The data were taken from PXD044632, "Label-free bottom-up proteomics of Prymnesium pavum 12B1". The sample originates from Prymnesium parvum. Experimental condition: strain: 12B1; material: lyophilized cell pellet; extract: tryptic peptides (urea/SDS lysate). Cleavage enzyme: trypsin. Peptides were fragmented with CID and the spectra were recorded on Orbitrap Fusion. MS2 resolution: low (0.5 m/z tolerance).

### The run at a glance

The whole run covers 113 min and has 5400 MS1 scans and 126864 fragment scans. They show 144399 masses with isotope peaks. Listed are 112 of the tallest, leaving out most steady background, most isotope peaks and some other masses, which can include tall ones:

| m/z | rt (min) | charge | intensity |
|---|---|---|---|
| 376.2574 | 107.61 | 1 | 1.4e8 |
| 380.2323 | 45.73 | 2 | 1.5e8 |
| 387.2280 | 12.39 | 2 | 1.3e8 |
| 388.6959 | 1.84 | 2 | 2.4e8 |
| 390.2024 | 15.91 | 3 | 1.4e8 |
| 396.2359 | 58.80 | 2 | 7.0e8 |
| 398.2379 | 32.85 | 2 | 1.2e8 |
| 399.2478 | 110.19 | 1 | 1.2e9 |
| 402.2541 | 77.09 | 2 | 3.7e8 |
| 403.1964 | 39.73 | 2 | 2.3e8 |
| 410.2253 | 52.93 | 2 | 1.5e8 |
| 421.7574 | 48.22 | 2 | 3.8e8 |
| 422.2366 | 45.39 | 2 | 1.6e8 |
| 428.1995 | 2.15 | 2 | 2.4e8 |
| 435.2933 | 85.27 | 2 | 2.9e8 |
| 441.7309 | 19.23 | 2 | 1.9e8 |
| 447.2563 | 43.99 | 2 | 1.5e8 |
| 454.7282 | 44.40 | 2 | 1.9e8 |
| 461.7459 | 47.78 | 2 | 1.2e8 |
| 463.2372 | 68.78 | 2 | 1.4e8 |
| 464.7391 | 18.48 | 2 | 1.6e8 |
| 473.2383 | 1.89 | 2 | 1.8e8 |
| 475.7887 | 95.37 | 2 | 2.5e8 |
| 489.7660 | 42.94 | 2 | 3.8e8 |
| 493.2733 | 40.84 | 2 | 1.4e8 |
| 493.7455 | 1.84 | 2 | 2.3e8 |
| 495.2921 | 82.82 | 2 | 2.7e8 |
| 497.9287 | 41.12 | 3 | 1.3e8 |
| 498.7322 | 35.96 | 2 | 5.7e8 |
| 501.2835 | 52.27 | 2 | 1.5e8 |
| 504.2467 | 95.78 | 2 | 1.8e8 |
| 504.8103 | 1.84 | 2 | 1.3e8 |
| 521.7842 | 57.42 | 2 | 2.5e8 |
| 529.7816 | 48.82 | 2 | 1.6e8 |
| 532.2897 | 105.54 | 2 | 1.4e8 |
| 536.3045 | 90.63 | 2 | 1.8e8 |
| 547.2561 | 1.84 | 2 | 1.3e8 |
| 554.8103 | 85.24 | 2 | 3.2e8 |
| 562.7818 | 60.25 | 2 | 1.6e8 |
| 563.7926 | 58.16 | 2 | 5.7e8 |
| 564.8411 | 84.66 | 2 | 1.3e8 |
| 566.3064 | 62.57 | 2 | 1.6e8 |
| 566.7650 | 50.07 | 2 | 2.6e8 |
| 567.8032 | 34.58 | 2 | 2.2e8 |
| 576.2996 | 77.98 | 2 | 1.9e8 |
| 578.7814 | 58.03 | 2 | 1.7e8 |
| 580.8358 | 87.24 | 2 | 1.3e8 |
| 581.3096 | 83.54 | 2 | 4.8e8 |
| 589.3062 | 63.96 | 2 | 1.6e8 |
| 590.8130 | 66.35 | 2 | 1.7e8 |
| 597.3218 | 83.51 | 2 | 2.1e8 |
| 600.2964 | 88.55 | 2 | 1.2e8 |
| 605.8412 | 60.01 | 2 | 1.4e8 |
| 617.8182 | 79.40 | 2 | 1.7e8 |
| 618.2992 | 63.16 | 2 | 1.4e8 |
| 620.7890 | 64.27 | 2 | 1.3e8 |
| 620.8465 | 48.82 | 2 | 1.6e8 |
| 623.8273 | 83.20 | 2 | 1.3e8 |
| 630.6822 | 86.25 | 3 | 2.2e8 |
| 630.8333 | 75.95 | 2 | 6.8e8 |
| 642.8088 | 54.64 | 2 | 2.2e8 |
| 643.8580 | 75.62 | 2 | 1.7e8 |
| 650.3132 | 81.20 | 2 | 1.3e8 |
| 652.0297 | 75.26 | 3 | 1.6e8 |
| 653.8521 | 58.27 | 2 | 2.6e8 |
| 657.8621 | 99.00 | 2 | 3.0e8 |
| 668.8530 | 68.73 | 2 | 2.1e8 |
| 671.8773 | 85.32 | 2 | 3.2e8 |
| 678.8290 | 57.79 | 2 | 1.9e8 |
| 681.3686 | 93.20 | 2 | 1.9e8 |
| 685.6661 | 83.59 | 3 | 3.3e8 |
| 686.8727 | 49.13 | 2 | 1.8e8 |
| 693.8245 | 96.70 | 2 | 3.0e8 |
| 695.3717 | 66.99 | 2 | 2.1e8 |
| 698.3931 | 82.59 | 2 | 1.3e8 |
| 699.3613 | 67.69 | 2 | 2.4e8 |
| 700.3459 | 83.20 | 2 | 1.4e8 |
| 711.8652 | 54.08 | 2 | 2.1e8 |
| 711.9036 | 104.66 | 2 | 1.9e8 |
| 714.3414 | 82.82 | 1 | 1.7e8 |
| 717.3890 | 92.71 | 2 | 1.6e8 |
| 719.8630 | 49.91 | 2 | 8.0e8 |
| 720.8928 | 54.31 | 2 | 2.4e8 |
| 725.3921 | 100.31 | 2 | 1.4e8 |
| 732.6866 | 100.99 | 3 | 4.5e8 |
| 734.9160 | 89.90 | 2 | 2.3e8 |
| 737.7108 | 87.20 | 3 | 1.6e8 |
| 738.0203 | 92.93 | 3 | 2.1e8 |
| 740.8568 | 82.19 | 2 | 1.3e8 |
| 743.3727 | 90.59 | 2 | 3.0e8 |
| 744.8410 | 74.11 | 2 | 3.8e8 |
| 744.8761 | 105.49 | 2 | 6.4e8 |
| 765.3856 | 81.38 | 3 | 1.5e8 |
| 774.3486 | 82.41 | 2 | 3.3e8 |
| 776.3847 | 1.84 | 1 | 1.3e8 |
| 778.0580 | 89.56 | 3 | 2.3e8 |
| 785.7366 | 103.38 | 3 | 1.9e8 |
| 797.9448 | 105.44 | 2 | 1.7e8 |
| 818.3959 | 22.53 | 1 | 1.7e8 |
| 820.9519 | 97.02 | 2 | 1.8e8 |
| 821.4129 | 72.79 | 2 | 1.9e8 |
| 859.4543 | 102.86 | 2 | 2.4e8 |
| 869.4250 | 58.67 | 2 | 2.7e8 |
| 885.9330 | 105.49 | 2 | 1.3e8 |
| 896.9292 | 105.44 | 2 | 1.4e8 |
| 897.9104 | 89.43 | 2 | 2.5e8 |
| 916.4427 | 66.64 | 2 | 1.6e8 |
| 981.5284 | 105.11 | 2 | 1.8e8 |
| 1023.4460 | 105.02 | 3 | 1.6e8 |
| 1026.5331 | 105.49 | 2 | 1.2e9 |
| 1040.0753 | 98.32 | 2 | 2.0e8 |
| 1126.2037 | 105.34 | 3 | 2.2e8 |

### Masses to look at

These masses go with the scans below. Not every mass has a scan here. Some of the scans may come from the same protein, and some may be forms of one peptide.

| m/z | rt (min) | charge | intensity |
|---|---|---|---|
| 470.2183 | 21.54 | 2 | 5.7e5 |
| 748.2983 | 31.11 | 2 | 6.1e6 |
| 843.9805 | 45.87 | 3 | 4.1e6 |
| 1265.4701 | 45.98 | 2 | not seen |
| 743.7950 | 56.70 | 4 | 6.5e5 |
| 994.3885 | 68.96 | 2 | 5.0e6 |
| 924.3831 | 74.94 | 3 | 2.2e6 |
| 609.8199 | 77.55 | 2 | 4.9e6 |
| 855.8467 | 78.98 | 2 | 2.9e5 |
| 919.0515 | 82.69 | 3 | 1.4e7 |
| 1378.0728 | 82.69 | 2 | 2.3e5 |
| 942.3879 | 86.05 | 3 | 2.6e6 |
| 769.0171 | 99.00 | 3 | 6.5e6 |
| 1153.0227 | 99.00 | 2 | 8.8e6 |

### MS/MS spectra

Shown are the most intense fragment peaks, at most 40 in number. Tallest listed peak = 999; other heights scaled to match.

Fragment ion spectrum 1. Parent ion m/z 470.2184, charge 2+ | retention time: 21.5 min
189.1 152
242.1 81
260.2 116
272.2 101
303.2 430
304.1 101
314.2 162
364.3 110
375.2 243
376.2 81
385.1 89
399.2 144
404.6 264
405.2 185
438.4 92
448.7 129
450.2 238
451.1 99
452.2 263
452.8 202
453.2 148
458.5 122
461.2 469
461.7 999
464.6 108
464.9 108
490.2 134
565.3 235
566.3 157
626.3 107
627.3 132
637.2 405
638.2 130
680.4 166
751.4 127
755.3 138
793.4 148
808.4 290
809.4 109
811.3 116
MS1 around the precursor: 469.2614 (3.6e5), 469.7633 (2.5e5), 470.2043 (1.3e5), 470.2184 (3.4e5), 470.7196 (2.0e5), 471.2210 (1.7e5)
Proposed peptide: MGADDRFK [very strong]
Protein: Inorganic diphosphatase (AB1Y20_015178, A0AB34JZM8)
Assignments:
461.2  parent-H2O++
808.4  y7
375.2  b4
450.2  y3
565.3  y4
680.4  y5
189.1  b2
793.4  b7
490.2  b5
751.4  y6
260.2  b3
809.4  y7 13C
451.1  y3 13C
242.1  b3-H2O
376.2  b4 13C

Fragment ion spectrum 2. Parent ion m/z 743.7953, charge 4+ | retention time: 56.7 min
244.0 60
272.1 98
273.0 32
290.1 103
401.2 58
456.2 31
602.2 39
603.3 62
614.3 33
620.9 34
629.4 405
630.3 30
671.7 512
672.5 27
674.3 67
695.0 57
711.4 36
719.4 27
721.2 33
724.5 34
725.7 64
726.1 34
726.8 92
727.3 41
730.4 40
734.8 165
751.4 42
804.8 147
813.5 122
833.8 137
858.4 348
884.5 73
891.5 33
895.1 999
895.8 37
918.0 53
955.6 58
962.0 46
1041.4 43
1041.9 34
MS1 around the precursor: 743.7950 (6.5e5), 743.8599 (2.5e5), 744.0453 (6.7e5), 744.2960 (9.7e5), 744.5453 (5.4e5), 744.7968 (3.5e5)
Proposed peptide: EC(+57.02)PSSC(+57.02)GLC(+57.02)STVC(+57.02)QDHEESC(+57.02)KGWAK [strong]
Protein: ShKT domain-containing protein (AB1Y20_021175, A0AB34JKS4)
Assignments:
895.1  y23+++
858.4  y14-H2O++
804.8  b14-H2O++ or y20+++
833.8  y21+++
813.5  b14++
290.1  b2
272.1  b2-H2O
726.8  y18-NH3+++ or y18-H2O+++
918.0  y15++
1041.4  y17++
891.5  b8
721.2  b6
456.2  b4-H2O

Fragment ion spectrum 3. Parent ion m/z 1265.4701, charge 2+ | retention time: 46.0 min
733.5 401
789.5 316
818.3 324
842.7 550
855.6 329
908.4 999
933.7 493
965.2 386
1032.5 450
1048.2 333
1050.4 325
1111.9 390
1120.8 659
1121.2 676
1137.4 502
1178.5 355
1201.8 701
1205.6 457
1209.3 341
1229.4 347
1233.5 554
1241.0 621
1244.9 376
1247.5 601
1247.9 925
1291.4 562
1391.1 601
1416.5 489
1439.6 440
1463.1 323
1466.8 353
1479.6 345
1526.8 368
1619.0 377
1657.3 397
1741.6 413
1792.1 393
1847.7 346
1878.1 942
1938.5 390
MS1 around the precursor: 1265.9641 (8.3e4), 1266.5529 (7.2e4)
Proposed peptide: EC(+57.02)PSSC(+57.02)GLC(+57.02)STVC(+57.02)QDHEESC(+57.02)K [strong]
Protein: ShKT domain-containing protein (AB1Y20_021175, A0AB34JKS4)
Assignments:
1121.2  y19++
1291.4  y10
1032.5  y8
1741.6  b15
1479.6  y12
789.5  y6

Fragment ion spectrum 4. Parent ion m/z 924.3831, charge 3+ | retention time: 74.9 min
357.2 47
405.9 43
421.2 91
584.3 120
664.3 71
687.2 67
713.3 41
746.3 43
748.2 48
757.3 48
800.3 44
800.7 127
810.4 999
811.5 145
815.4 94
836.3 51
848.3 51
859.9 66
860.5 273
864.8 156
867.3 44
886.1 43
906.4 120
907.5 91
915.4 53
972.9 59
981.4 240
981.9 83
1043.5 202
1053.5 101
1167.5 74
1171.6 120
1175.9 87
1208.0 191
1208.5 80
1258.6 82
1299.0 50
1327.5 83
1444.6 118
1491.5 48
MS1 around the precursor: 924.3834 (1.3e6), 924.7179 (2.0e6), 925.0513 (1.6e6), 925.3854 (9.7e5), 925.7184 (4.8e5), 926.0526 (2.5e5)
Proposed peptide: DLKPDC(+57.02)AGWGASGEC(+57.02)NENPEYM(+15.99)VR [very strong]
Protein: ShKT domain-containing protein (AB1Y20_021175, A0AB34JKS4)
Assignments:
810.4  y6
981.4  b18++
1043.5  b9
1208.0  y21++
864.8  y15++
811.5  y6 13C
800.7  y13++
584.3  y4
906.4  y7-H2O
1171.6  b11
1444.6  b14
1053.5  y8
421.2  y3
1175.9  b21++
1327.5  y10
1258.6  b12
1167.5  y9
664.3  y10++
859.9  b16++
915.4  b17-H2O++
836.3  y14++
1299.0  b23++
757.3  y12++
357.2  b3
800.3  b7
405.9  y6++
886.1  y23+++
713.3  y5

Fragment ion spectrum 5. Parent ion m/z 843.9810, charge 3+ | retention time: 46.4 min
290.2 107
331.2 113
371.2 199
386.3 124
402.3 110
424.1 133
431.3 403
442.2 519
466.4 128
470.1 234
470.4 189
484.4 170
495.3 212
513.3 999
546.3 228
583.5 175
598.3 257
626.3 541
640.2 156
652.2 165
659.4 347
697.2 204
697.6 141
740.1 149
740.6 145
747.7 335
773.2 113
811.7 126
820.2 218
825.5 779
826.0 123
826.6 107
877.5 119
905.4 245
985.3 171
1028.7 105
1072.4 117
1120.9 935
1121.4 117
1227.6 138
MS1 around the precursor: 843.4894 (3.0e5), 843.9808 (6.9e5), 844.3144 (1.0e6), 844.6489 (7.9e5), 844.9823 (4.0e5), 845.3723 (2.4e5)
Compared with scan 2, the neutral mass is about 442.23 Da lighter. Shared peaks include scan 2's b2. Shifted by that mass, divided by the ion's charge: scan 2's y15++ to 697.2 (y11++ here), y17++ to 820.2 (y13++ here), y23+++ to 747.7 (y19+++ here).
Proposed peptide: EC(+57.02)PSSC(+57.02)GLC(+57.02)STVC(+57.02)QDHEESC(+57.02)K [strong]
Protein: ShKT domain-containing protein (AB1Y20_021175, A0AB34JKS4)
Assignments:
1120.9  y19++
431.3  y10+++
747.7  y19+++
905.4  y15++
820.2  y13++
697.2  y11++
985.3  y16++
652.2  y5
740.6  y12++
1072.4  y18++
290.2  b2
1028.7  y17++

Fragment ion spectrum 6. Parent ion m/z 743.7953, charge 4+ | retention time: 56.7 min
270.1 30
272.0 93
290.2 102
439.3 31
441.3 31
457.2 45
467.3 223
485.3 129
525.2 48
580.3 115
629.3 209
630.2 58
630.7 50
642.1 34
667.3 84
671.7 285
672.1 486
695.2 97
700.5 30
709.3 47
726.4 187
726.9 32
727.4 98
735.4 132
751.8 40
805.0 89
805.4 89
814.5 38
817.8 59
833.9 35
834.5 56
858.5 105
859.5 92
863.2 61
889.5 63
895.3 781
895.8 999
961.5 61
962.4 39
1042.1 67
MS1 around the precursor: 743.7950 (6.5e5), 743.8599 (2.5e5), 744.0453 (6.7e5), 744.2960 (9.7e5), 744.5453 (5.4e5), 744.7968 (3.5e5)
Same precursor as scan 2 and at about the same time. The peaks in common include scan 2's b2, y21+++ and y23+++.
Proposed peptide: EC(+57.02)PSSC(+57.02)GLC(+57.02)STVC(+57.02)QDHEESC(+57.02)KGWAK [weak]
Protein: ShKT domain-containing protein (AB1Y20_021175, A0AB34JKS4), if the peptide is right
Assignments:
895.3  y23+++
858.5  y14-H2O++
290.2  b2
272.0  b2-H2O
805.0  b14-H2O++ or y20+++
961.5  y16++
817.8  y13++
833.9  y21+++

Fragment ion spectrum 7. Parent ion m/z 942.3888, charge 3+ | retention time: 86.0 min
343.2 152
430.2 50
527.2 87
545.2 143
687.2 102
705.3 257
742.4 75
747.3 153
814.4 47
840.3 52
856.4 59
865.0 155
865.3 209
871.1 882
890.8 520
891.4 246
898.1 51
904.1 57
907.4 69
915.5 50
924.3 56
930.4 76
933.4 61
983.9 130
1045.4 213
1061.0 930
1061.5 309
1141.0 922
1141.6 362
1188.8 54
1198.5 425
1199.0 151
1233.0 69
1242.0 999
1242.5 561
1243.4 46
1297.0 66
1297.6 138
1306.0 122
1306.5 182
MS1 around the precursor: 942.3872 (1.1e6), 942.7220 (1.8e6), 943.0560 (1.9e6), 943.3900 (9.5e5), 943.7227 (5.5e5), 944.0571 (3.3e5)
Proposed peptide: DVQSDC(+57.02)PGWTADGEC(+57.02)YKNPGFMYK [strong]
Protein: ShKT domain-containing protein (AB1Y20_021175, A0AB34JKS4)
Assignments:
1242.0  y21++
1061.0  y18++
1141.0  y19++
871.1  y22+++
890.8  y15++
1198.5  y20++
705.3  b6
1045.4  b9
1306.5  y22++
747.3  y12++
343.2  b3
545.2  b5
983.9  y16++
687.2  b6-H2O
527.2  b5-H2O
742.4  y6
1233.0  y21-H2O++
1297.0  y22-H2O++
856.4  y7
904.1  y23+++
430.2  b4

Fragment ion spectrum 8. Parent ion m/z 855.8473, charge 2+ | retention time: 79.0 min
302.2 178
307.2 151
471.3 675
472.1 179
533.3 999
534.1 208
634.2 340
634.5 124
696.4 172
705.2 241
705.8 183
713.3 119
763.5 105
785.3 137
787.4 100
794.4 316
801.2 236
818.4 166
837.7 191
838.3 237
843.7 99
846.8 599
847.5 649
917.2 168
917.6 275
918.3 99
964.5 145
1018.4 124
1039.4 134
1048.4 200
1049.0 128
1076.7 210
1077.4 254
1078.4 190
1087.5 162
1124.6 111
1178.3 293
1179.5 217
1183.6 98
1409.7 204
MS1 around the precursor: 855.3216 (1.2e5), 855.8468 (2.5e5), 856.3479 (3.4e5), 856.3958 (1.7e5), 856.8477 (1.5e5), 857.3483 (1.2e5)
Proposed peptide: (+27.99)-IC(+57.02)PTSC(+57.02)GLC(+57.02)TPEC(+57.02)K [strong]
Protein: ShKT domain-containing protein (AB1Y20_021175, A0AB34JKS4)
Assignments:
533.3  y4
846.8  parent-H2O++
634.2  y5
794.4  y6
1178.3  b10
917.6  b8
1077.4  b9
1179.5  b10 13C
534.1  y4 13C
1409.7  y12
1078.4  b9 13C
302.2  b2
307.2  y2
964.5  y8
785.3  y13++
1124.6  y9

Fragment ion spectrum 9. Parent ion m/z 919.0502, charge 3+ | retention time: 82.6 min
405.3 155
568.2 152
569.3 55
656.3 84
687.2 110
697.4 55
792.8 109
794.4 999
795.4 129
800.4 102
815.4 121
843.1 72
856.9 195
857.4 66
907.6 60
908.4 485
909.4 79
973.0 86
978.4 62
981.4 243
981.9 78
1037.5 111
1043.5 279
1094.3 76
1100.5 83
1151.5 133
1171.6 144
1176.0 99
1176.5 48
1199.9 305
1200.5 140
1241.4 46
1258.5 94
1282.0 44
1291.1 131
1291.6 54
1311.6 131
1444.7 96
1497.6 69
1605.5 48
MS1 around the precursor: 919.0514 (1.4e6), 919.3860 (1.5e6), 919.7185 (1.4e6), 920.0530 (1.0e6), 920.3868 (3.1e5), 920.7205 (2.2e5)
Compared with scan 4, this peptide measures about 16.00 Da lighter. The peaks in common include that scan's b7, b9, b11, b12, b14, b18++ and b21++. Shifted by that mass, divided by the ion's charge: that scan's b23++ to 1291.1, y3 to 405.3, y4 to 568.2, y5 to 697.4, y6 to 794.4.
Proposed peptide: DLKPDC(+57.02)AGWGASGEC(+57.02)NENPEYMVR [very strong]
Protein: ShKT domain-containing protein (AB1Y20_021175, A0AB34JKS4)
Assignments:
794.4  y6
908.4  y7
1199.9  y21++
1043.5  b9
981.4  b18++
856.9  y15++
405.3  y3
568.2  y4
1171.6  b11
1151.5  y9
1291.1  b23++
1311.6  y10
795.4  y6 13C
1037.5  y8
792.8  y13++
800.4  b7
1176.0  b21++
1444.7  b14
1258.5  b12
656.3  y10++
1100.5  b10
909.4  y7 13C
843.1  y22+++
1497.6  y12
857.4  b8
978.4  y17++
697.4  y5
1241.4  b22++
1282.0  b23-H2O++

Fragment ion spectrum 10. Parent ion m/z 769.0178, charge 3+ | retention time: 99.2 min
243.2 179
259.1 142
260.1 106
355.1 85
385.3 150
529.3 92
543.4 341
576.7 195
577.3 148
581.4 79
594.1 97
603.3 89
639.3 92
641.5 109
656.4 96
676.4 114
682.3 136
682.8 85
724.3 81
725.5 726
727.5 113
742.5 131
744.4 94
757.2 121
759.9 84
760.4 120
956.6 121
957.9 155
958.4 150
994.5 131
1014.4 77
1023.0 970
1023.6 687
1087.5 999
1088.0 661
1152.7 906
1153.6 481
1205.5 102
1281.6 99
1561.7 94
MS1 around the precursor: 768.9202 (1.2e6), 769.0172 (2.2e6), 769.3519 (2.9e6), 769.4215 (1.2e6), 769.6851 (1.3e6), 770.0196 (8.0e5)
Proposed peptide: VC(+57.02)PATC(+57.02)GIC(+57.02)SVLENPEKEEL [strong]
Protein: ShKT domain-containing protein (AB1Y20_021175, A0AB34JKS4)
Assignments:
1087.5  b19++
1023.0  b18++
1023.6  y18++
243.2  y2-H2O
958.4  b17++
727.5  y6-NH3
1205.5  b11
1561.7  b14
744.4  y6
529.3  b5
603.3  b11++
724.3  b13++ or y12++

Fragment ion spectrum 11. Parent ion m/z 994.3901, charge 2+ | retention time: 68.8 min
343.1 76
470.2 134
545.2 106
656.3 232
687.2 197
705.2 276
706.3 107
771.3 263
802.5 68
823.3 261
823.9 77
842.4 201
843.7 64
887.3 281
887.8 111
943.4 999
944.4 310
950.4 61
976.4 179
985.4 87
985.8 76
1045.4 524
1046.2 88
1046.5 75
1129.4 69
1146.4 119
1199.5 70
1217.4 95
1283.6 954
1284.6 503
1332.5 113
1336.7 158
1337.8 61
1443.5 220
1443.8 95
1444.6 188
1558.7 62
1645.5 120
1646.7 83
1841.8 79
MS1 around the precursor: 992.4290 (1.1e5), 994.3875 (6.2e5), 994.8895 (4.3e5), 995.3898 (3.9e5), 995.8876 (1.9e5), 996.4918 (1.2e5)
Relative to scan 7, this peptide measures about 837.38 Da lighter. Recurring here: scan 7's b3, b5, b6 and b9. Shifted by that mass, divided by the ion's charge: that scan's y21++ to 823.3 (y14++ here).
Proposed peptide: DVQSDC(+57.02)PGWTADGEC(+57.02)YK [very strong]
Protein: ShKT domain-containing protein (AB1Y20_021175, A0AB34JKS4)
Assignments:
943.4  y8
1283.6  y11
1045.4  b9
1284.6  y11 13C
944.4  y8 13C
887.3  y15++
705.2  b6
771.3  y6
823.3  y14++
656.3  y5
1443.5  y12
842.4  y7
687.2  b6-H2O
470.2  y3
1645.5  y14
1146.4  b10
1332.5  b12
706.3  b6 13C
545.2  b5
1217.4  b11
1046.2  b9 13C
985.4  parent-H2O++
1646.7  y14 13C
1841.8  b16
343.1  b3
1199.5  b11-H2O
1558.7  y13

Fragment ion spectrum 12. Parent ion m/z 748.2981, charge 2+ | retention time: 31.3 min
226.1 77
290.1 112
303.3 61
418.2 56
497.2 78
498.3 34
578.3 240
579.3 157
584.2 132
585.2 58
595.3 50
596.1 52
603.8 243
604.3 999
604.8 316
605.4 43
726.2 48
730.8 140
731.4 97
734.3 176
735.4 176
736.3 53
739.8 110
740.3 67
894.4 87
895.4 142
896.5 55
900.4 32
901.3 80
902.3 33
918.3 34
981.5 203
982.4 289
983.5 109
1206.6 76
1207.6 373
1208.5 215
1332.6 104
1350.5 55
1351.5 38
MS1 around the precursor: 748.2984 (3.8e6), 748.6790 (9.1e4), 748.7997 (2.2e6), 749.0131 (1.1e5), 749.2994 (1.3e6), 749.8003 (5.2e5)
Proposed peptide: EC(+57.02)PQSC(+57.02)GVC(+57.02)DGVK [very strong]
Protein: ShKT domain-containing protein (AB1Y20_021175, A0AB34JKS4)
Assignments:
603.8  y11++
578.3  y5
981.5  y9
734.3  y7
584.2  b5-H2O
290.1  b2
1332.6  b12-NH3
894.4  y8
901.3  b8-NH3
497.2  b4-H2O
1206.6  y11
303.3  y3
418.2  y4
918.3  b8
902.3  b8-NH3 13C
900.4  b8-H2O

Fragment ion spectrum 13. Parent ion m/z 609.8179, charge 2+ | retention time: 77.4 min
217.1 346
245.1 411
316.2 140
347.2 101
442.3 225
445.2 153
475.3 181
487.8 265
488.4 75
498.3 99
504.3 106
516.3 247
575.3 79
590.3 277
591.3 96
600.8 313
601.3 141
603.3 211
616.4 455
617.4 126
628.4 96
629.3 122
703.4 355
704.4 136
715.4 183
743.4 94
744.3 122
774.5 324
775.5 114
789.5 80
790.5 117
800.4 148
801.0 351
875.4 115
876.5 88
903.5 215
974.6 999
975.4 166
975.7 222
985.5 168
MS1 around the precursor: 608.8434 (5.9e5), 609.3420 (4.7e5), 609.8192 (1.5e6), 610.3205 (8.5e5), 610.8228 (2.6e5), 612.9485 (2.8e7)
Proposed peptide: LMAEAIDGALSK [very strong]
Protein: Inorganic diphosphatase (AB1Y20_015178, A0AB34JZM8)
Assignments:
974.6  y10
245.1  b2
703.4  y7
217.1  a2
774.5  y8
600.8  parent-H2O++
590.3  y6
487.8  y10++
516.3  b5
903.5  y9
475.3  y5
985.5  b10
445.2  b4
316.2  b3
704.4  y7 13C
629.3  b6
744.3  b7
775.5  y8 13C
347.2  y3
498.3  b5-H2O
591.3  y6 13C

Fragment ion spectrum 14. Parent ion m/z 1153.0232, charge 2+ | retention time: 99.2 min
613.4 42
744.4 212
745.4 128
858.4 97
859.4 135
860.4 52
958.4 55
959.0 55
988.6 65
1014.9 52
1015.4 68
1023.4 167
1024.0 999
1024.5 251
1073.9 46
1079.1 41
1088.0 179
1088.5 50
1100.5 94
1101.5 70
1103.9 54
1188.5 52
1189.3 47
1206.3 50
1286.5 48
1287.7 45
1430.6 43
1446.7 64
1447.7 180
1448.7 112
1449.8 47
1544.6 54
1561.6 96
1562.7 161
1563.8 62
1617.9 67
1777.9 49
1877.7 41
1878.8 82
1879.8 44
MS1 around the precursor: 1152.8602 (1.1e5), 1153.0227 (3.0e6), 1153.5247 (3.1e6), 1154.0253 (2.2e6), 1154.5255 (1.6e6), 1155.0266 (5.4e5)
The same neutral mass as scan 10, in a different charge state and at about the same time. The peaks in common include that scan's b14, b17++, b19++, y6 and y18++.
Proposed peptide: VC(+57.02)PATC(+57.02)GIC(+57.02)SVLENPEKEEL [very strong]
Protein: ShKT domain-containing protein (AB1Y20_021175, A0AB34JKS4)
Assignments:
1024.0  y18++
744.4  y6
1447.7  b13
1088.0  b19++
859.4  b8
745.4  y6 13C
1448.7  b13 13C
858.4  y7
1561.6  b14
1100.5  y9
1101.5  y9 13C
1446.7  y12
958.4  b17++
1544.6  b14-NH3
860.4  b8 13C
1088.5  b10-H2O
1286.5  y11
1287.7  y11 13C
1430.6  b13-NH3
1877.7  y16

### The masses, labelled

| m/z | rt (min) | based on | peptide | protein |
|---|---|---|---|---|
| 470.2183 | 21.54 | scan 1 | MGADDRFK | Inorganic diphosphatase (A0AB34JZM8) |
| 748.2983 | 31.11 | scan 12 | EC(+57.02)PQSC(+57.02)GVC(+57.02)DGVK | ShKT domain-containing protein (A0AB34JKS4) |
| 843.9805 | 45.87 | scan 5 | EC(+57.02)PSSC(+57.02)GLC(+57.02)STVC(+57.02)QDHEESC(+57.02)K | ShKT domain-containing protein (A0AB34JKS4) |
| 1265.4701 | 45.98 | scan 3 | EC(+57.02)PSSC(+57.02)GLC(+57.02)STVC(+57.02)QDHEESC(+57.02)K | ShKT domain-containing protein (A0AB34JKS4) |
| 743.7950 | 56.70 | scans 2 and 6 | EC(+57.02)PSSC(+57.02)GLC(+57.02)STVC(+57.02)QDHEESC(+57.02)KGWAK | ShKT domain-containing protein (A0AB34JKS4) |
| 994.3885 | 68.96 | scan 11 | DVQSDC(+57.02)PGWTADGEC(+57.02)YK | ShKT domain-containing protein (A0AB34JKS4) |
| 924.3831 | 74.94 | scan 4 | DLKPDC(+57.02)AGWGASGEC(+57.02)NENPEYM(+15.99)VR | ShKT domain-containing protein (A0AB34JKS4) |
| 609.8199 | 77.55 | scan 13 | LMAEAIDGALSK | Inorganic diphosphatase (A0AB34JZM8) |
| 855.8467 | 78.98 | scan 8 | (+27.99)-IC(+57.02)PTSC(+57.02)GLC(+57.02)TPEC(+57.02)K | ShKT domain-containing protein (A0AB34JKS4) |
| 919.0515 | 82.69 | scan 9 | DLKPDC(+57.02)AGWGASGEC(+57.02)NENPEYMVR | ShKT domain-containing protein (A0AB34JKS4) |
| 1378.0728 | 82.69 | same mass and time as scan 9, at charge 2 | DLKPDC(+57.02)AGWGASGEC(+57.02)NENPEYMVR | ShKT domain-containing protein (A0AB34JKS4) |
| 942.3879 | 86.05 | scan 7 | DVQSDC(+57.02)PGWTADGEC(+57.02)YKNPGFMYK | ShKT domain-containing protein (A0AB34JKS4) |
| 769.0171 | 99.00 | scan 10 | VC(+57.02)PATC(+57.02)GIC(+57.02)SVLENPEKEEL | ShKT domain-containing protein (A0AB34JKS4) |
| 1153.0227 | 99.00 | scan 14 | VC(+57.02)PATC(+57.02)GIC(+57.02)SVLENPEKEEL | ShKT domain-containing protein (A0AB34JKS4) |

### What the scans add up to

- Scans 1 and 13: 2 peptides of Inorganic diphosphatase (AB1Y20_015178, A0AB34JZM8). These scans cover residues 72-83 and 158-165 of its 1053 residues.
- Scans 2, 3, 4, 5, 7, 8, 9, 10, 11, 12 and 14: 8 peptides of ShKT domain-containing protein (AB1Y20_021175, A0AB34JKS4). These scans cover residues 88-125, 140-176, 204-228 and 242-261 of its 261 residues. Scan 6 may belong here too.